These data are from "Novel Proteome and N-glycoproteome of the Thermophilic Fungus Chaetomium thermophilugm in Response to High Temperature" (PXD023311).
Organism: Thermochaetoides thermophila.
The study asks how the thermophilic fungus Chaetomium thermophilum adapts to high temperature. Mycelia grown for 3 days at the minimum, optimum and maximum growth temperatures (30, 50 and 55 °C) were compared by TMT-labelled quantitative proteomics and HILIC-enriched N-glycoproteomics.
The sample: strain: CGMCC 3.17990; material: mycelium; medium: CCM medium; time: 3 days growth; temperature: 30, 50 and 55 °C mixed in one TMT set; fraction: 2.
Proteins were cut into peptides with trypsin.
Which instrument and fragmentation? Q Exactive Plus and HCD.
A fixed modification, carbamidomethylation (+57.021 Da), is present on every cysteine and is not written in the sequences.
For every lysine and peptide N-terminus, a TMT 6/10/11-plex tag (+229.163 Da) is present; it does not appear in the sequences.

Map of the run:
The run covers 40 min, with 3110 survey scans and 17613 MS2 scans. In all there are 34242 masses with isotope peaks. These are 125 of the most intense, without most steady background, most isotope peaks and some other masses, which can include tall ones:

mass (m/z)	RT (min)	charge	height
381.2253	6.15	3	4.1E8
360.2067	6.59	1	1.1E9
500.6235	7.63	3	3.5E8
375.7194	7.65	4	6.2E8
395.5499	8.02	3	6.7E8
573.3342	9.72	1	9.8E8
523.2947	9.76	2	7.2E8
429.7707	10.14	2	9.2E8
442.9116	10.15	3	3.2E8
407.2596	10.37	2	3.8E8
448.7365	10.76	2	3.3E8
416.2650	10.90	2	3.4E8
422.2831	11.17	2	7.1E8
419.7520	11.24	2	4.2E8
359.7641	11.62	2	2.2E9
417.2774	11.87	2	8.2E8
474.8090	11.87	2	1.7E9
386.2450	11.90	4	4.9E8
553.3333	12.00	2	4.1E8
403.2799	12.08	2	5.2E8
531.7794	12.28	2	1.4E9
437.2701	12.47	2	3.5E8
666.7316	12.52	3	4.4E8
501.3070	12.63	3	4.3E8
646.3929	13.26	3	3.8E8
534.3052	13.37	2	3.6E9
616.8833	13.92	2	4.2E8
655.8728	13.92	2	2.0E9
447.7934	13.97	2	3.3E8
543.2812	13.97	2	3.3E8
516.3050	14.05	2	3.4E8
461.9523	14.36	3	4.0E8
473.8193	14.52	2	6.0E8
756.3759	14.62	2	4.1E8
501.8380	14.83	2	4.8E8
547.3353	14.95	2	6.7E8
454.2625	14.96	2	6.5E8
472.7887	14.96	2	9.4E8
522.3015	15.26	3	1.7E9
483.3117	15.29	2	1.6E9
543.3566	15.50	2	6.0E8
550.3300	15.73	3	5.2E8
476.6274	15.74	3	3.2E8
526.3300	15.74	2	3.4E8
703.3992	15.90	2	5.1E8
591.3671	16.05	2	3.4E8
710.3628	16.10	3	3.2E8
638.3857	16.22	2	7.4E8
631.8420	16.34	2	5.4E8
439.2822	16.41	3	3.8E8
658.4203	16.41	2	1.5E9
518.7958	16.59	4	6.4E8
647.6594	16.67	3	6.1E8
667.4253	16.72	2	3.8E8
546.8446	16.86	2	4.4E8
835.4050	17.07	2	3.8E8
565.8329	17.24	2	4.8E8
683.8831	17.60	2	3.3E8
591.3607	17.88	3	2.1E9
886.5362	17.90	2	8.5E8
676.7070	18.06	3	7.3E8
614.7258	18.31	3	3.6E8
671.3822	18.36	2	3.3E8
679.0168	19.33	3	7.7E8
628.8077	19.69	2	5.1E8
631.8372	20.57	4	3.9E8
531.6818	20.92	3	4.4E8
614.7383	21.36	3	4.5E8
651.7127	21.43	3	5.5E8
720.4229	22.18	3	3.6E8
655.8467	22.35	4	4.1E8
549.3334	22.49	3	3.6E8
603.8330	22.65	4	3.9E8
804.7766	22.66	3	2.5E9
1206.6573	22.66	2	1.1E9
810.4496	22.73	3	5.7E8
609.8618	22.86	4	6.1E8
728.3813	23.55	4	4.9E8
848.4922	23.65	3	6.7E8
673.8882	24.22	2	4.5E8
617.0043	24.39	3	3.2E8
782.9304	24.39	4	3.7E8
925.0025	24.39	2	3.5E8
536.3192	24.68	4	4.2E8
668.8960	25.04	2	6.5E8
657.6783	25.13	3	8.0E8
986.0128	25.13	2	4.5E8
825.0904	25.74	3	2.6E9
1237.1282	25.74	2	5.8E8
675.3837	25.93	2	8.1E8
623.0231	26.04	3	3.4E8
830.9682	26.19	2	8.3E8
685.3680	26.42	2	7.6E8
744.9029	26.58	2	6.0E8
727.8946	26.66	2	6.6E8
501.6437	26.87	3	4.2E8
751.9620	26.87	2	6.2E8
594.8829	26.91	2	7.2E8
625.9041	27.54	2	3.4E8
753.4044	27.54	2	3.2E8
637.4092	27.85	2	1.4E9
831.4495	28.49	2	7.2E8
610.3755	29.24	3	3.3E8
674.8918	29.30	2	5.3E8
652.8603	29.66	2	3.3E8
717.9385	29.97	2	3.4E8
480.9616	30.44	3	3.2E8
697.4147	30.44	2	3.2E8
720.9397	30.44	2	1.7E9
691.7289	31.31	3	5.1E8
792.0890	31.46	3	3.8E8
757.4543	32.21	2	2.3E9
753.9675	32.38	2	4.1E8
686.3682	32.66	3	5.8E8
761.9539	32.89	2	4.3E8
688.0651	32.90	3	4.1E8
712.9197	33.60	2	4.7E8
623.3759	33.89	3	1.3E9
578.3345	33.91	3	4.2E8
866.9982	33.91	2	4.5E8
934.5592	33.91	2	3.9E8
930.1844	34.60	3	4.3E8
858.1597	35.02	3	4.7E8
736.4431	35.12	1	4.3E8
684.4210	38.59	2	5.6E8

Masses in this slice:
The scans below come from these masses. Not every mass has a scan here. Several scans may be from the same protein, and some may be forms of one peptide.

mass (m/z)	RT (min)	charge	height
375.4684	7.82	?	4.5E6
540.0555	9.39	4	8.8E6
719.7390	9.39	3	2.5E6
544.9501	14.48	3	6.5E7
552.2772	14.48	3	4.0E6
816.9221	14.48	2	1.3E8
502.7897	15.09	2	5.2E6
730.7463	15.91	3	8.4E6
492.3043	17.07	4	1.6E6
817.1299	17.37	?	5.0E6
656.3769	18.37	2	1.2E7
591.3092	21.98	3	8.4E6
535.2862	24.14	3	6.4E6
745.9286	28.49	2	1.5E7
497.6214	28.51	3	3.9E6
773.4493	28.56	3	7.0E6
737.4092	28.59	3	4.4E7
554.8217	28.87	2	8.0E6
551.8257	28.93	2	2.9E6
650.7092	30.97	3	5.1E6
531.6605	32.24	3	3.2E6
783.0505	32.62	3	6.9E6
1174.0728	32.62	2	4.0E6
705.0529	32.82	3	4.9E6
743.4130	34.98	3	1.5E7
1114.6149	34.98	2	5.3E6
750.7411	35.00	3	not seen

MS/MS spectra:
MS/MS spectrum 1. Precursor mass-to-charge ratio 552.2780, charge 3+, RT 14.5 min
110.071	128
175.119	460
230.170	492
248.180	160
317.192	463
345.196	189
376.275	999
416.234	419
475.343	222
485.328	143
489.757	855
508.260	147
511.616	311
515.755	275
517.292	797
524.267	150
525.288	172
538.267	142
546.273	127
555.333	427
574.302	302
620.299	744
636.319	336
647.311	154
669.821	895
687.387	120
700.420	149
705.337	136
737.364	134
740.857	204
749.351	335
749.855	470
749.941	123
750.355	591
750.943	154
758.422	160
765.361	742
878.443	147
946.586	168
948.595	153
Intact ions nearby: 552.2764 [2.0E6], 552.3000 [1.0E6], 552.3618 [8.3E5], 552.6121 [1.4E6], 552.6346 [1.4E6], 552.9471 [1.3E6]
Assignments:
175.119,y(1)
317.192,y(3)
647.311,y(7)
620.299,y(13)++
416.234,b(2)
574.302,b(4)
687.387,b(5)
758.422,b(6)
546.273,precursor-H2O+++
230.170,whole tag
Peptide call: ADTGIAVEGASDAAR, carrying a sodium ion in place of a proton (+21.982 Da) at an undetermined site
ID confidence: 90%

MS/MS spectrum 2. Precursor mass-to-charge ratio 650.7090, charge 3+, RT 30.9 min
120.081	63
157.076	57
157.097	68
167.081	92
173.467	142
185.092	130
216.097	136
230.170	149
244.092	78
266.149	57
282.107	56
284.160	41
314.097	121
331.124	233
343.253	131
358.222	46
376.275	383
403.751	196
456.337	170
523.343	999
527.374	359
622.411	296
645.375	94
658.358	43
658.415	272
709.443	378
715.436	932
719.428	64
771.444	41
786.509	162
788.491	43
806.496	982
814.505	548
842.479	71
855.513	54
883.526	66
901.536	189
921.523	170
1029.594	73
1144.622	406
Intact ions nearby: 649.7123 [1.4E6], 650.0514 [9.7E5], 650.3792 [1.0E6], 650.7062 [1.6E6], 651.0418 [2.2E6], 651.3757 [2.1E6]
Assignments:
376.275,y(1)
523.343,y(2)
622.411,y(3)
709.443,y(4)
806.496,y(5)
403.751,y(5)++
921.523,y(6)
343.253,b(1)
456.337,b(2)
527.374,b(3)
658.415,b(4)
715.436,b(5)
814.505,b(6)
901.536,b(7)
1029.594,b(8)
1144.622,b(9)
788.491,y(5)-H2O
883.526,b(7)-H2O
786.509,a(6)
157.097,internal GV
167.081,internal PS-H2O
185.092,internal PS
216.097,internal SQ
244.092,internal QD
266.149,internal PSV-H2O
284.160,internal PSV
331.124,internal SQD
120.081,Imm-F
230.170,whole tag
Peptide call: LLAMGVSQDPSVFK
ID confidence: 99%

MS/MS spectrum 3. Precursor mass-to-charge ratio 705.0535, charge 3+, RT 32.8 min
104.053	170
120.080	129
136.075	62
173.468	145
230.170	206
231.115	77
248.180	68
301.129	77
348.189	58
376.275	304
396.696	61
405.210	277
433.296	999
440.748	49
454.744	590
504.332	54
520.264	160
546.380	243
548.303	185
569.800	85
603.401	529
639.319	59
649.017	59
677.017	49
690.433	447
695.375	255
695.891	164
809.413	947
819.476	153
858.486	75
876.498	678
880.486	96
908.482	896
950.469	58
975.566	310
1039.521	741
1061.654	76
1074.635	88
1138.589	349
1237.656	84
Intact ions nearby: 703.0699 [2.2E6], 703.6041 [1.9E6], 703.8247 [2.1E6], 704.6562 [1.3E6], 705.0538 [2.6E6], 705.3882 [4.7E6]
Assignments:
376.275,y(1)
433.296,y(2)
546.380,y(3)
603.401,y(4)
690.433,y(5)
819.476,y(6)
876.498,y(7)
975.566,y(8)
1074.635,y(9)
548.303,b(3)
695.375,b(4)
809.413,b(5)
908.482,b(6)
1039.521,b(7)
1138.589,b(8)
1237.656,b(9)
858.486,y(7)-H2O
880.486,a(6)
231.115,internal VM
104.053,Imm-M
120.080,Imm-F
230.170,whole tag
Peptide call: GFNFNVMVVGESGLGK
ID confidence: 99%

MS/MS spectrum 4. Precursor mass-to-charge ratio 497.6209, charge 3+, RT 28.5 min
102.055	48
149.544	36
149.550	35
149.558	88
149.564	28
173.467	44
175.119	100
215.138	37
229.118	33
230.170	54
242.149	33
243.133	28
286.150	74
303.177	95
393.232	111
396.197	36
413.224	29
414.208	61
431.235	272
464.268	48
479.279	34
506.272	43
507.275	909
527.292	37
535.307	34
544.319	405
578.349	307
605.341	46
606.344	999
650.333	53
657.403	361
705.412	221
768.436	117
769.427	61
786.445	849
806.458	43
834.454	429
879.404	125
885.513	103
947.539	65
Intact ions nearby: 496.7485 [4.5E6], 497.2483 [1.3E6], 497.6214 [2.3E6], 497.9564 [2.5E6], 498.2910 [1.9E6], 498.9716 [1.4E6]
Assignments:
175.119,y(1)
303.177,y(2)
431.235,y(3)
544.319,y(4)
657.403,y(5)
786.445,y(6)
885.513,y(7)
393.232,b(1)
507.275,b(2)
606.344,b(3)
705.412,b(4)
834.454,b(5)
947.539,b(6)
286.150,y(2)-NH3
413.224,y(3)-H2O
414.208,y(3)-NH3
527.292,y(4)-NH3
768.436,y(6)-H2O
479.279,a(2)
578.349,a(3)
806.458,a(5)
215.138,internal EI-CO
229.118,internal VE
242.149,internal LQ
243.133,internal EI
102.055,Imm-E
230.170,whole tag
Peptide call: YNVVEILQQR
ID confidence: 99%

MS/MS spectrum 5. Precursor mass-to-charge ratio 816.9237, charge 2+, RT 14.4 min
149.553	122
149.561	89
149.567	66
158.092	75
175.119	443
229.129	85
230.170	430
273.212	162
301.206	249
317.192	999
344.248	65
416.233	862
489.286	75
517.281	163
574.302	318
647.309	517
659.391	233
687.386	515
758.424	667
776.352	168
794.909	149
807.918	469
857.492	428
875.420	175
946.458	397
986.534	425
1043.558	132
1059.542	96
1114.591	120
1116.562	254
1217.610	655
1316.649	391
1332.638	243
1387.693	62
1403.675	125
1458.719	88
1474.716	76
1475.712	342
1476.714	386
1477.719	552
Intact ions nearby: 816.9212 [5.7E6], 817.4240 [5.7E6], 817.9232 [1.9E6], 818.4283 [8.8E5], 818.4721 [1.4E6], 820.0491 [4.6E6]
Relative to scan 1, the neutral mass is about 21.98 Da lighter. The peaks in common include scan 1's b(2), b(4), b(5), b(6), y(1), y(3) and y(7).
Assignments:
175.119,y(1)
317.192,y(3)
647.309,y(7)
776.352,y(8)
875.420,y(9)
946.458,y(10)
1059.542,y(11)
1116.562,y(12)
1217.610,y(13)
1332.638,y(14)
301.206,b(1)
416.233,b(2)
517.281,b(3)
574.302,b(4)
687.386,b(5)
758.424,b(6)
857.492,b(7)
986.534,b(8)
1043.558,b(9)
1114.591,b(10)
1316.649,b(12)
1387.693,b(13)
1458.719,b(14)
158.092,y(1)-NH3
229.129,y(2)-NH3
273.212,a(1)
489.286,a(3)
659.391,a(5)
807.918,precursor-H2O++
230.170,whole tag
Peptide call: ADTGIAVEGASDAAR
ID confidence: 99%

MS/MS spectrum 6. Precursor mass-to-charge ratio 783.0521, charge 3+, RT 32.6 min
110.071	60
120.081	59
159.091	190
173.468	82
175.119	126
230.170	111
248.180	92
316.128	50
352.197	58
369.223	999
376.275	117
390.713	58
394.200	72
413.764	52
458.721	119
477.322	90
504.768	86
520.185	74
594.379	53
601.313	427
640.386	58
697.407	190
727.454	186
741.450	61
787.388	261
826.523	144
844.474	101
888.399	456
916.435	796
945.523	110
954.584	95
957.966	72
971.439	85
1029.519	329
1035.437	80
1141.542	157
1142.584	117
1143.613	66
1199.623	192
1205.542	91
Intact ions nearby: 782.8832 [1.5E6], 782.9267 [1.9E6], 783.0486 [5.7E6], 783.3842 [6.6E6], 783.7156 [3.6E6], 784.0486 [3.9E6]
Assignments:
175.119,y(1)
369.223,y(3)
888.399,y(7)
1035.437,y(8)
1205.542,y(10)
601.313,b(4)
787.388,b(5)
916.435,b(6)
1029.519,b(7)
1199.623,b(9)
352.197,y(3)-NH3
971.439,y(8)-CH4SO
1141.542,y(10)-CH4SO
316.128,internal WE
520.185,internal PCFD
120.081,Imm-F
159.091,Imm-W
230.170,whole tag
Peptide call: GEGQWEILGIM[Oxidation]PCFDPPR
ID confidence: 99%

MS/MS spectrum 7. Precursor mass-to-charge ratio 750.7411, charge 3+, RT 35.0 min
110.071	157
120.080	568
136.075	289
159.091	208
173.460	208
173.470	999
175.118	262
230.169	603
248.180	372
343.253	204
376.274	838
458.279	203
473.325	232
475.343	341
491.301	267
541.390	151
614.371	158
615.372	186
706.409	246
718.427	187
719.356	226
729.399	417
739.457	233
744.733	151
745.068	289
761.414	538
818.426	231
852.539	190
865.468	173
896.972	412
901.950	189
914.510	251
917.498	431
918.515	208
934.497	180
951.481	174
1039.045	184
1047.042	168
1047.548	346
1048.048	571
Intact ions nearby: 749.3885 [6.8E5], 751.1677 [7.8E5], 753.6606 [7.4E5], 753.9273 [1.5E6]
Assignments: nothing assigned
Peptide call: unassigned

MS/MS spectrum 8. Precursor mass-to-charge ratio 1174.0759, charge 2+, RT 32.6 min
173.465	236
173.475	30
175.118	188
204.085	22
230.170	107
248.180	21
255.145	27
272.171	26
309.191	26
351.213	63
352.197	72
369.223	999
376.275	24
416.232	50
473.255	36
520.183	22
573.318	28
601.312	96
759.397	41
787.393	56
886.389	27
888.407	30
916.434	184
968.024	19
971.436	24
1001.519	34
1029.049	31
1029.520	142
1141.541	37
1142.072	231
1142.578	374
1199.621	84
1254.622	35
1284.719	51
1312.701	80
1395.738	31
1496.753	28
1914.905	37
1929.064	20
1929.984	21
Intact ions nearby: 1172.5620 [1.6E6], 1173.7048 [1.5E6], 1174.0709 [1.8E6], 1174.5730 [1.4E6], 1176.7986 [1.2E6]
Same neutral mass as scan 6, at another charge and at about the same time. Shared peaks include scan 6's b(4), b(5), b(6), b(7), b(9), y(1), y(3) and y(7).
Assignments:
175.118,y(1)
272.171,y(2)
369.223,y(3)
888.407,y(7)
416.232,b(2)
473.255,b(3)
601.312,b(4)
787.393,b(5)
916.434,b(6)
1029.520,b(7)
1199.621,b(9)
1312.701,b(10)
255.145,y(2)-NH3
351.213,y(3)-H2O
352.197,y(3)-NH3
971.436,y(8)-CH4SO
1141.541,y(10)-CH4SO
1254.622,y(11)-CH4SO
1496.753,y(13)-CH4SO
1395.738,b(11)-CH4SO
573.318,a(4)
759.397,a(5)
1001.519,a(7)
1284.719,a(10)
1142.072,precursor-CH4SO++
520.183,internal PCFD
230.170,whole tag
1142.578,precursor-CH4SO++ M+1
Peptide call: GEGQWEILGIM[Oxidation]PCFDPPR
ID confidence: 99%

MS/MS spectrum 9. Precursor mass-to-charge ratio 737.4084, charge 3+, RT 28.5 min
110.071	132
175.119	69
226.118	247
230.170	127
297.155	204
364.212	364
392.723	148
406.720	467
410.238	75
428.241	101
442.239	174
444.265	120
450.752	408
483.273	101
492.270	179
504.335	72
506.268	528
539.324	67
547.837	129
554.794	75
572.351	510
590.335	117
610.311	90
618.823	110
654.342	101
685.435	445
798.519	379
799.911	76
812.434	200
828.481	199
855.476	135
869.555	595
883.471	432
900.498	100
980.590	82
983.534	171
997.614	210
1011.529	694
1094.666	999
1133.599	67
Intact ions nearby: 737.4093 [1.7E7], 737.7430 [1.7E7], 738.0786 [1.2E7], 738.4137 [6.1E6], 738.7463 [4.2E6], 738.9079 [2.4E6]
Assignments:
504.335,y(3)
828.481,b(5)
483.273,b(6)++
590.335,b(8)++
900.498,y(7)-NH3
450.752,y(7)-NH3++
110.071,Imm-H
230.170,whole tag
Peptide call: IIDWAHITNANIDAGK
ID confidence: 85%

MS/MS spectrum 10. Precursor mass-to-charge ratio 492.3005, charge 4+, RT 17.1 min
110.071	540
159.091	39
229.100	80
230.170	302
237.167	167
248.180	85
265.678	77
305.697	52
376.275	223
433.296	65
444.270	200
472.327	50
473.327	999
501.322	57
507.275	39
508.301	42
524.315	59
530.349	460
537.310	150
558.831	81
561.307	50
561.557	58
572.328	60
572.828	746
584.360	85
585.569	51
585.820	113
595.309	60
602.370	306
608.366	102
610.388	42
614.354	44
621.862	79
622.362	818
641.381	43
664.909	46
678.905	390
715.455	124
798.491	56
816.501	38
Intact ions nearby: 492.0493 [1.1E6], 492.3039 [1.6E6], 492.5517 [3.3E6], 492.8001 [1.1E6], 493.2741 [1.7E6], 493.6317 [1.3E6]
Assignments:
376.275,y(1)
473.327,y(2)
237.167,y(2)++
610.388,y(3)
305.697,y(3)++
444.270,b(4)++
537.310,b(5)++
572.828,b(6)++
622.362,b(7)++
678.905,b(8)++
110.071,Imm-H
159.091,Imm-W
230.170,whole tag
Peptide call: KGQDWAVLHPK
ID confidence: 99%

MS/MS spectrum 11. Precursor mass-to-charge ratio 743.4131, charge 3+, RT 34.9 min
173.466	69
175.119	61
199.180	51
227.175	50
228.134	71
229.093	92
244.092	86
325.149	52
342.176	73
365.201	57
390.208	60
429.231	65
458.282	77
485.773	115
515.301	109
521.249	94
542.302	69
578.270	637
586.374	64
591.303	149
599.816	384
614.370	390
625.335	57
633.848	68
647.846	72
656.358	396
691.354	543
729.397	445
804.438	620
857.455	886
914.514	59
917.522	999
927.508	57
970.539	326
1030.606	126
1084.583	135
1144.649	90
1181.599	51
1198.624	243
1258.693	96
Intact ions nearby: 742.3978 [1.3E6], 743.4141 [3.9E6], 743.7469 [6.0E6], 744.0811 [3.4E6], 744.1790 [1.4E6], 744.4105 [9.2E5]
Assignments:
175.119,y(1)
390.208,y(3)
521.249,y(4)
578.270,y(5)
691.354,y(6)
804.438,y(7)
917.522,y(8)
1030.606,y(9)
1144.649,y(10)
1258.693,y(11)
458.282,b(2)
515.301,b(3)
614.370,b(4)
729.397,b(5)
857.455,b(6)
970.539,b(7)
1084.583,b(8)
1198.624,b(9)
1181.599,b(9)-NH3
586.374,a(4)
199.180,internal IL-CO
227.175,internal IL
228.134,internal LN
229.093,internal NN
244.092,internal DQ
342.176,internal LNN
Peptide call: LDGVDQLNNILLIGMTNR
ID confidence: 99%

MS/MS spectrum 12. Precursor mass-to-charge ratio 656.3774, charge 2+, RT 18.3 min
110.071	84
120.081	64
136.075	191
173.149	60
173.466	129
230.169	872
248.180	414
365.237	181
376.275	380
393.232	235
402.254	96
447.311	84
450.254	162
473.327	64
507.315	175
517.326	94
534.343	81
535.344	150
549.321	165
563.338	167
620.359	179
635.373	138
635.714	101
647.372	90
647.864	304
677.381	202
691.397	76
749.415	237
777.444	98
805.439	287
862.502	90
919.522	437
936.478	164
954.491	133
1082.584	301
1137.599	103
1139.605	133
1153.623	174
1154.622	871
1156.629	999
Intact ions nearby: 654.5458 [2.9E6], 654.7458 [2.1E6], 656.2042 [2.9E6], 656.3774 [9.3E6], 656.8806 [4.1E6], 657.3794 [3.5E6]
Assignments:
376.275,y(1)
507.315,y(2)
635.373,y(3)
749.415,y(4)
862.502,y(5)
919.522,y(6)
393.232,b(1)
450.254,b(2)
563.338,b(3)
677.381,b(4)
805.439,b(5)
936.478,b(6)
365.237,a(1)
535.344,a(3)
777.444,a(5)
647.372,precursor-H2O++
647.864,precursor-NH3++
136.075,Imm-Y
230.169,whole tag
Peptide call: YGLNQMK
ID confidence: 99%

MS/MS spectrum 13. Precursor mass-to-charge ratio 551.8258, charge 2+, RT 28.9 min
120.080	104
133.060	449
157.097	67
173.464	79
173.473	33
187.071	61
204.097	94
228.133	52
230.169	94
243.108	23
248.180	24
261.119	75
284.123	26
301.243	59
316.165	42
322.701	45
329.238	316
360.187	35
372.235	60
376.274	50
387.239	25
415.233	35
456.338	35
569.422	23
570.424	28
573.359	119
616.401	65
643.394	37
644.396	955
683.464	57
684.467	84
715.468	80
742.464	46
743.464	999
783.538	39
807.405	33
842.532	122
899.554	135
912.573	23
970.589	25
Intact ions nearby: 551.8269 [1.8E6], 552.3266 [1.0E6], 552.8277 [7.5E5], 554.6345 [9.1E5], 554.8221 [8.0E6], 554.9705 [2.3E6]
Assignments:
133.060,y(1)
204.097,y(2)
261.119,y(3)
360.187,y(4)
329.238,b(1)
573.359,b(3)
644.396,b(4)
743.464,b(5)
842.532,b(6)
899.554,b(7)
970.589,b(8)
187.071,y(2)-NH3
243.108,y(3)-H2O
301.243,a(1)
616.401,a(4)
715.468,a(5)
157.097,internal VG
228.133,internal VGA
316.165,internal PFA
415.233,internal PFAV
120.080,Imm-F
230.169,whole tag
Peptide call: VPFAVVGAN
ID confidence: 99%

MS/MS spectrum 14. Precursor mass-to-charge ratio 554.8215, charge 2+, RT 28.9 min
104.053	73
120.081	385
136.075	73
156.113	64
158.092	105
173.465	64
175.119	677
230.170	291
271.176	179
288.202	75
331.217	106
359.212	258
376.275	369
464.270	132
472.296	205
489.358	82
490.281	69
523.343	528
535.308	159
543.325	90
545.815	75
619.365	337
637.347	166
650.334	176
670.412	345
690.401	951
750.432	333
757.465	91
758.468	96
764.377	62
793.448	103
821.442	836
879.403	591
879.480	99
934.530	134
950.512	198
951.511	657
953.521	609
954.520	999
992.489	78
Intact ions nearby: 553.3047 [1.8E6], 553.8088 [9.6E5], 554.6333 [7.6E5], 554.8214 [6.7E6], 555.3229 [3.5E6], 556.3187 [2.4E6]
Assignments:
175.119,y(1)
288.202,y(2)
490.281,y(4)
637.347,y(5)
750.432,y(6)
359.212,b(1)
472.296,b(2)
619.365,b(3)
690.401,b(4)
821.442,b(5)
934.530,b(6)
158.092,y(1)-NH3
271.176,y(2)-NH3
331.217,a(1)
793.448,a(5)
545.815,precursor-H2O++
104.053,Imm-M
120.081,Imm-F
230.170,whole tag
Peptide call: EIFAMIR
ID confidence: 99%
Another precursor seems to contribute: YAADNDLFFK, 3+, precursor 554.63. Ions: y(1) 376.275, b(2) 464.270, y(2) 523.343, b(3) 535.308, b(4) 650.334, y(3) 670.412, b(5) 764.377, b(6) 879.403, b(7) 992.489

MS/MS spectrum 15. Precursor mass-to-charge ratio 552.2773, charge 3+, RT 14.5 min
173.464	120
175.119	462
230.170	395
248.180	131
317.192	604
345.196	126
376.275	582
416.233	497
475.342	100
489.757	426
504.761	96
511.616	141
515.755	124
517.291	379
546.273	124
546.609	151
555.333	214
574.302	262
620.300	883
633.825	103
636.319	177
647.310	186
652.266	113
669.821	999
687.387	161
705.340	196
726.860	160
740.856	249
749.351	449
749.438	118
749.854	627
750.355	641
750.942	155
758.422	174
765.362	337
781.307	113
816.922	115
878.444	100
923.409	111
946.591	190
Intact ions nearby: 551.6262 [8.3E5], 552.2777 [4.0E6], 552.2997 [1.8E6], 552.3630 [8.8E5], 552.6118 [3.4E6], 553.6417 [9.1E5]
Same precursor as scan 1 and at about the same time. Recurring here: scan 1's b(2), b(4), b(5), b(6), y(1), y(3), y(7) and y(13)++.
Assignments:
175.119,y(1)
317.192,y(3)
647.310,y(7)
620.300,y(13)++
416.233,b(2)
574.302,b(4)
687.387,b(5)
758.422,b(6)
781.307,y(8)-NH3
546.273,precursor-H2O+++
230.170,whole tag
546.609,precursor-H2O+++ M+1
Peptide call: ADTGIAVEGASDAAR, carrying a sodium ion in place of a proton (+21.982 Da) at an undetermined site
ID confidence: 90%

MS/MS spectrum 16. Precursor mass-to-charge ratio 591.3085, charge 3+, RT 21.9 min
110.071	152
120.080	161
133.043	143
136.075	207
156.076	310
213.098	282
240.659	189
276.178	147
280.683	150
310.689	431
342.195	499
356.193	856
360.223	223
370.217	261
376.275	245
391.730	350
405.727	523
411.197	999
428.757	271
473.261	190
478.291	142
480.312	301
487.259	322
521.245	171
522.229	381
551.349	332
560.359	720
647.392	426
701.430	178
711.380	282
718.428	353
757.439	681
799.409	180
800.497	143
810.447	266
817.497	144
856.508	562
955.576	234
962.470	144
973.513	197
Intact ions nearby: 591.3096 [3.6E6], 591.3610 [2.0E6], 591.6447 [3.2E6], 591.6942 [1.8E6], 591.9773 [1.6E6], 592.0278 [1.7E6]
Assignments:
156.076,y(1)
213.098,y(2)
411.197,y(4)
799.409,y(7)
962.470,y(8)
480.312,b(2)
240.659,b(2)++
551.349,b(3)
276.178,b(3)++
711.380,b(4)
356.193,b(4)++
810.447,b(5)
405.727,b(5)++
973.513,b(6)
487.259,b(6)++
521.245,y(5)-H2O
522.229,y(5)-NH3
110.071,Imm-H
120.080,Imm-F
133.043,Imm-C(cam)
136.075,Imm-Y
Peptide call: IHACVYFIQPTGH
ID confidence: 99%

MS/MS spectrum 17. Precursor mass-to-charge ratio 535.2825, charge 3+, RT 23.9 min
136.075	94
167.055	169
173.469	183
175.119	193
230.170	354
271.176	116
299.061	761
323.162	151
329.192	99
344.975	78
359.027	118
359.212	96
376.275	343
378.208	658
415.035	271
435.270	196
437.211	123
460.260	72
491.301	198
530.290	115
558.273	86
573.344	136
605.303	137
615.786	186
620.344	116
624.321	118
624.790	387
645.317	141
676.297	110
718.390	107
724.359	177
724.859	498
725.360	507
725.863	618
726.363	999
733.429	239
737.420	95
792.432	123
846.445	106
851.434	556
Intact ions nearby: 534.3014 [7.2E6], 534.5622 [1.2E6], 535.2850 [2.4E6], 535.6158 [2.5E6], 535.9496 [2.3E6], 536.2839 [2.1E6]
Assignments:
175.119,y(1)
329.192,y(3)
605.303,y(5)
718.390,y(6)
846.445,y(7)
530.290,b(2)
645.317,b(3)
323.162,b(3)++
136.075,Imm-Y
230.170,whole tag
Peptide call: YHN[Deamidated]IQIFEGPR
ID confidence: 80%

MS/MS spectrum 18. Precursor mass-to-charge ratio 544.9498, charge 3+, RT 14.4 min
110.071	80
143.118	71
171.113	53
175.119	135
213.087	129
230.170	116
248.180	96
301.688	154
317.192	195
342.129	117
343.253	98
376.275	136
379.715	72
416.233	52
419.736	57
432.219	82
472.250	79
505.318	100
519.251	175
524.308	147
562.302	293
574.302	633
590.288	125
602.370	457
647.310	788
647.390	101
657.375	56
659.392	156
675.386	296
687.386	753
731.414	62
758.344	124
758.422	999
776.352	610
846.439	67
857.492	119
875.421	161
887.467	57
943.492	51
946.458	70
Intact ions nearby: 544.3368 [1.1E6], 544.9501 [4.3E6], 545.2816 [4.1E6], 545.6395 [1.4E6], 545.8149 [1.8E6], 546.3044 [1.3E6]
The same neutral mass as scan 5, in a different charge state and at about the same time. Shared peaks include scan 5's b(6), b(7), y(1), y(3), y(7), y(8), y(9) and y(10).
Assignments:
175.119,y(1)
317.192,y(3)
432.219,y(4)
519.251,y(5)
590.288,y(6)
647.310,y(7)
776.352,y(8)
875.421,y(9)
946.458,y(10)
416.233,b(2)
574.302,b(4)
687.386,b(5)
758.422,b(6)
857.492,b(7)
758.344,y(8)-H2O
659.392,a(5)
143.118,internal GI-CO
171.113,internal GI
230.170,whole tag
Peptide call: ADTGIAVEGASDAAR
ID confidence: 99%

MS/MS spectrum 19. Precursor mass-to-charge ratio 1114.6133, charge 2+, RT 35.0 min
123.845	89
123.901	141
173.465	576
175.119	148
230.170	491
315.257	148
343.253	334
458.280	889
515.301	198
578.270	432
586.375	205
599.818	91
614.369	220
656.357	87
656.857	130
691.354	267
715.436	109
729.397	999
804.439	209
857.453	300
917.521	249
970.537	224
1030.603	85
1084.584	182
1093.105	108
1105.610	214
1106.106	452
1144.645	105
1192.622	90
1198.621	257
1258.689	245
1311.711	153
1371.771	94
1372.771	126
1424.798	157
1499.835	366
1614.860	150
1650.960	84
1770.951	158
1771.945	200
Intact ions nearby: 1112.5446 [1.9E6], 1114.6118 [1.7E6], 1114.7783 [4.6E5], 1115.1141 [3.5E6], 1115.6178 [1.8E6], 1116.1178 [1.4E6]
The same neutral mass as scan 11, at another charge and at about the same time. Recurring here: that scan's y(1), y(5), y(6), y(7), y(8), y(9), y(10) and y(11).
Assignments:
175.119,y(1)
578.270,y(5)
691.354,y(6)
804.439,y(7)
917.521,y(8)
1030.603,y(9)
1144.645,y(10)
1258.689,y(11)
1371.771,y(12)
1499.835,y(13)
1614.860,y(14)
1770.951,y(16)
343.253,b(1)
458.280,b(2)
515.301,b(3)
614.369,b(4)
729.397,b(5)
857.453,b(6)
970.537,b(7)
1084.584,b(8)
1198.621,b(9)
1311.711,b(10)
1424.798,b(11)
1650.960,b(13)
315.257,a(1)
586.375,a(4)
1105.610,precursor-H2O++
1106.106,precursor-NH3++
230.170,whole tag
1372.771,y(12) M+1
1771.945,y(16) M+1
Peptide call: LDGVDQLNNILLIGMTNR
ID confidence: 99%

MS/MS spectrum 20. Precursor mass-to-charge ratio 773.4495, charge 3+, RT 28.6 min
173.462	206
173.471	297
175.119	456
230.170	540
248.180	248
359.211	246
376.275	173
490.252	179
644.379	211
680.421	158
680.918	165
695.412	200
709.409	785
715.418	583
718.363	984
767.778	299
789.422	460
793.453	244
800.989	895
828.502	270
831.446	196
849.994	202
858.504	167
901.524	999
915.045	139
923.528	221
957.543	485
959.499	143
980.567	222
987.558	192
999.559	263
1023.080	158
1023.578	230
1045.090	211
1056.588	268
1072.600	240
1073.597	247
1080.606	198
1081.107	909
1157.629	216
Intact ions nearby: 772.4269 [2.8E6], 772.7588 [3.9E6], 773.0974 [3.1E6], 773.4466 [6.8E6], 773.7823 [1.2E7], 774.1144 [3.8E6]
Assignments:
175.119,y(1)
901.524,y(8)
680.421,y(10)++
800.989,y(12)++
858.504,y(13)++
915.045,y(14)++
980.567,y(15)++
359.211,b(1)
490.252,b(2)
718.363,b(4)
831.446,b(5)
959.499,b(6)
709.409,b(8)++
793.453,b(10)++
849.994,b(11)++
923.528,b(12)++
987.558,b(13)++
1023.080,b(14)++
767.778,precursor-NH3+++
230.170,whole tag
680.918,y(10)++ M+1
1023.578,b(14)++ M+1
Peptide call: EMLDLQTKPAIFQAVR
ID confidence: 99%

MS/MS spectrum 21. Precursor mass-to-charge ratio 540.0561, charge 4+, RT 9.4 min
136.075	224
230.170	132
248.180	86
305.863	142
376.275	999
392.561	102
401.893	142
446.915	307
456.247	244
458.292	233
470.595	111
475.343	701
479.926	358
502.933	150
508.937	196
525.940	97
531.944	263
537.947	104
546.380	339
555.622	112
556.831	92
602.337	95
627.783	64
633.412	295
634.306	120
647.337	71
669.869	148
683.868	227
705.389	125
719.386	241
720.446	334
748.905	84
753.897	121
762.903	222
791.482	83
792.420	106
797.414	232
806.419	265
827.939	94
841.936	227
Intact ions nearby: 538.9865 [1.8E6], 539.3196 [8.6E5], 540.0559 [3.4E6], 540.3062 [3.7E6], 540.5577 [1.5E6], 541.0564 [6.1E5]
Assignments:
376.275,y(1)
475.343,y(2)
546.380,y(3)
633.412,y(4)
720.446,y(5)
791.482,y(6)
458.292,b(4)++
305.863,b(4)+++
602.337,b(6)++
401.893,b(6)+++
683.868,b(7)++
456.247,b(7)+++
719.386,b(8)++
479.926,b(8)+++
762.903,b(9)++
508.937,b(9)+++
806.419,b(10)++
537.947,b(10)+++
841.936,b(11)++
753.897,b(9)-H2O++
797.414,b(10)-H2O++
136.075,Imm-Y
230.170,whole tag
Peptide call: RKGDQCYASSAVK
ID confidence: 99%

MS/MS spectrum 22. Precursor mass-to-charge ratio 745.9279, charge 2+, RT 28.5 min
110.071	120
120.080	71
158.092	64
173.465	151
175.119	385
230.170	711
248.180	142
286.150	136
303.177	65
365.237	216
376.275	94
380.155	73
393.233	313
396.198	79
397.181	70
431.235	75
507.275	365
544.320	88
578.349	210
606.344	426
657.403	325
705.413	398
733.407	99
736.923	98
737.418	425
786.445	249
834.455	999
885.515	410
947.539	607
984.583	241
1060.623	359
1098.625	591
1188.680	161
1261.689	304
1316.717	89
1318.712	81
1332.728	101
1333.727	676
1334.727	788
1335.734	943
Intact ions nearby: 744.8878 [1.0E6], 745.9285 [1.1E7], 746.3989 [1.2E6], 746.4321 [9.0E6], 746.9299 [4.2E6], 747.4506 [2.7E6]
The same neutral mass as scan 4, in a different charge state and at about the same time. Recurring here: scan 4's b(6), y(1), y(2), y(3), y(4), y(5), y(6) and y(7).
Assignments:
175.119,y(1)
303.177,y(2)
431.235,y(3)
544.320,y(4)
657.403,y(5)
786.445,y(6)
885.515,y(7)
984.583,y(8)
1098.625,y(9)
393.233,b(1)
507.275,b(2)
606.344,b(3)
705.413,b(4)
834.455,b(5)
947.539,b(6)
1060.623,b(7)
1188.680,b(8)
158.092,y(1)-NH3
286.150,y(2)-NH3
365.237,a(1)
578.349,a(3)
736.923,precursor-H2O++
737.418,precursor-NH3++
230.170,whole tag
Peptide call: YNVVEILQQR
ID confidence: 99%

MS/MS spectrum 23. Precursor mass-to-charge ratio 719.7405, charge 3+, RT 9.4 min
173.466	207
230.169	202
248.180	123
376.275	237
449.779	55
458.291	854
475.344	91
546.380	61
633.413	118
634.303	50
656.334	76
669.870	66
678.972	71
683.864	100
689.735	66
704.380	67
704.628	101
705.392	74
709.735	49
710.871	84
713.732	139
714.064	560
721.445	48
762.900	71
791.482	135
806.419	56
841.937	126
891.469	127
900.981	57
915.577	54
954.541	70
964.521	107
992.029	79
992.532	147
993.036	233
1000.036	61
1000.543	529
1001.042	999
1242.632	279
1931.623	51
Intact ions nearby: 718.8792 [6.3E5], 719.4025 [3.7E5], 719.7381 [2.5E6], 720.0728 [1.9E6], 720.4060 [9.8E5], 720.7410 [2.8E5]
The same neutral mass as scan 21, at another charge and at about the same time. The peaks in common include scan 21's b(9)++, b(10)++, b(11)++, y(1), y(2), y(3), y(4) and y(6).
Assignments:
376.275,y(1)
475.344,y(2)
546.380,y(3)
633.413,y(4)
791.482,y(6)
954.541,y(7)
1242.632,y(9)
915.577,b(4)
458.291,b(4)++
683.864,b(7)++
762.900,b(9)++
806.419,b(10)++
841.937,b(11)++
891.469,b(12)++
449.779,b(4)-NH3++
710.871,b(8)-NH3++
713.732,precursor-H2O+++
714.064,precursor-NH3+++
230.169,whole tag
Peptide call: RKGDQCYASSAVK
ID confidence: 99%

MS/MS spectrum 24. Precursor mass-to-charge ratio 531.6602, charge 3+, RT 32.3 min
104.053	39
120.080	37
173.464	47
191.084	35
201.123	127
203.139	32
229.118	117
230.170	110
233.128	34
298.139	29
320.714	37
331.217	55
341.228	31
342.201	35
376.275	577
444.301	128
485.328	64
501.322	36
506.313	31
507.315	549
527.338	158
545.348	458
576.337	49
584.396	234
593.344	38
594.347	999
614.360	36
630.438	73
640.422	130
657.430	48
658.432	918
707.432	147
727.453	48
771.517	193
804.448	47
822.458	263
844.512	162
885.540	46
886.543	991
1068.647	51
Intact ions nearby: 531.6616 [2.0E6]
Assignments:
376.275,y(1)
507.315,y(2)
594.347,y(3)
707.432,y(4)
822.458,y(5)
331.217,b(1)
444.301,b(2)
545.348,b(3)
658.432,b(4)
771.517,b(5)
886.543,b(6)
576.337,y(3)-H2O
804.448,y(5)-H2O
527.338,b(3)-H2O
640.422,b(4)-H2O
1068.647,b(8)-H2O
630.438,a(4)
201.123,internal LS
229.118,internal ID
342.201,internal LID
104.053,Imm-M
230.170,whole tag
Peptide call: TITLIDLSMK
ID confidence: 99%

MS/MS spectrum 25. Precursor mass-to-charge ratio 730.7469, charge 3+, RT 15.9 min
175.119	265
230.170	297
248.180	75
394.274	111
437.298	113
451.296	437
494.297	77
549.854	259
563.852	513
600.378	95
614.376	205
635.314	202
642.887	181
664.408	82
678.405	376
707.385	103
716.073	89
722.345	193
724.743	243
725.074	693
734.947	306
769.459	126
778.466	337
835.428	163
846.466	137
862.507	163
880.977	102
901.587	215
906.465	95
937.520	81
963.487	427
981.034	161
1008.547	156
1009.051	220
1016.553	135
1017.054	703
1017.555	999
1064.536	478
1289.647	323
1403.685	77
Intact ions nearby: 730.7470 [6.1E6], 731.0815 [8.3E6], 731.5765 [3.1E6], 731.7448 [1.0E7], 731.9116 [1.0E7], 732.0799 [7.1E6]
Assignments:
175.119,y(1)
635.314,y(5)
722.345,y(6)
835.428,y(7)
906.465,y(8)
963.487,y(9)
1064.536,y(10)
1289.647,y(12)
1403.685,y(13)
880.977,y(14)++
937.520,y(15)++
394.274,b(3)++
901.587,b(4)
451.296,b(4)++
563.852,b(6)++
614.376,b(7)++
642.887,b(8)++
678.405,b(9)++
734.947,b(10)++
778.466,b(11)++
862.507,b(13)++
769.459,b(11)-H2O++
724.743,precursor-H2O+++
725.074,precursor-NH3+++
230.170,whole tag
Peptide call: SLKNPQTGALSPAYER
ID confidence: 99%

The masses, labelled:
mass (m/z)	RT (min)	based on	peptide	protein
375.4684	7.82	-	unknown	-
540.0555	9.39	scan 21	RKGDQCYASSAVK	Plasma membrane ATPase (G0S027)
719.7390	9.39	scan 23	RKGDQCYASSAVK	Plasma membrane ATPase (G0S027)
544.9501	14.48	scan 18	ADTGIAVEGASDAAR	Plasma membrane ATPase (G0S027)
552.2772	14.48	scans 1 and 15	ADTGIAVEGASDAAR, carrying a sodium ion in place of a proton (+21.982 Da) at an undetermined site	Plasma membrane ATPase (G0S027)
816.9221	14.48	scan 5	ADTGIAVEGASDAAR	Plasma membrane ATPase (G0S027)
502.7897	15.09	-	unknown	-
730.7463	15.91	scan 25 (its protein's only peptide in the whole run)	SLKNPQTGALSPAYER	Terpene synthase (G0SA58) (rests on one peptide)
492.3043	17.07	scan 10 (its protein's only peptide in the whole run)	KGQDWAVLHPK	Short-chain dehydrogenase/reductase 3 (G0SDZ1) (rests on one peptide)
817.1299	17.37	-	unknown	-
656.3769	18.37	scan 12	YGLNQMK	Plasma membrane ATPase (G0S027)
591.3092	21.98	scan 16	IHACVYFIQPTGH	Septin-like protein (G0S572)
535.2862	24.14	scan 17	YHN[Deamidated]IQIFEGPR (uncertain)	Septin-like protein (G0S572), if the peptide is right
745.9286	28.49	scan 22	YNVVEILQQR	Plasma membrane ATPase (G0S027)
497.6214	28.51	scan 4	YNVVEILQQR	Plasma membrane ATPase (G0S027)
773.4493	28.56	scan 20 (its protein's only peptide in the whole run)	EMLDLQTKPAIFQAVR	E3 ubiquitin-protein ligase PEP5 (G0S204) (rests on one peptide)
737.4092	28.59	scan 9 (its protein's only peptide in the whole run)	IIDWAHITNANIDAGK	Orotidine 5'-phosphate decarboxylase (G0RYJ1) (rests on one peptide)
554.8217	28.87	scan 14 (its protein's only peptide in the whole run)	EIFAMIR	Vps72/YL1 C-terminal domain-containing protein (G0S590) (rests on one peptide)
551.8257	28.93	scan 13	VPFAVVGAN	Septin-like protein (G0S572)
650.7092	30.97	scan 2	LLAMGVSQDPSVFK	Septin-like protein (G0S572)
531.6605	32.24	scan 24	TITLIDLSMK	Vesicular-fusion protein SEC18 (G0RYH0)
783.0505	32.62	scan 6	GEGQWEILGIM[Oxidation]PCFDPPR	Plasma membrane ATPase (G0S027)
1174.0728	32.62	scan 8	GEGQWEILGIM[Oxidation]PCFDPPR	Plasma membrane ATPase (G0S027)
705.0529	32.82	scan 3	GFNFNVMVVGESGLGK	Septin-like protein (G0S572)
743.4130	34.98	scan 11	LDGVDQLNNILLIGMTNR	Vesicular-fusion protein SEC18 (G0RYH0)
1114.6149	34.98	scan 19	LDGVDQLNNILLIGMTNR	Vesicular-fusion protein SEC18 (G0RYH0)
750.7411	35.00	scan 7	unknown	-

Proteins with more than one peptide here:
- Scans 1, 4, 5, 6, 8, 12, 15, 18, 21, 22 and 23: 5 peptides of Plasma membrane ATPase (CTHT_0008510, G0S027, Chaetomium thermophilum). These scans cover residues 97-103, 237-249, 517-534, 613-622 and 642-656 of its 917 residues.
- Scans 2, 3, 13 and 16: 4 peptides of Septin-like protein (CTHT_0032480, G0S572, Chaetomium thermophilum). These scans cover residues 205-220, 317-329, 405-413 and 476-489 of its 580 residues. Scan 17 may belong here too.
- Scans 11, 19 and 24: 2 peptides of Vesicular-fusion protein SEC18 (CTHT_0006660, G0RYH0, Chaetomium thermophilum). These scans cover residues 278-287 and 485-502 of its 900 residues.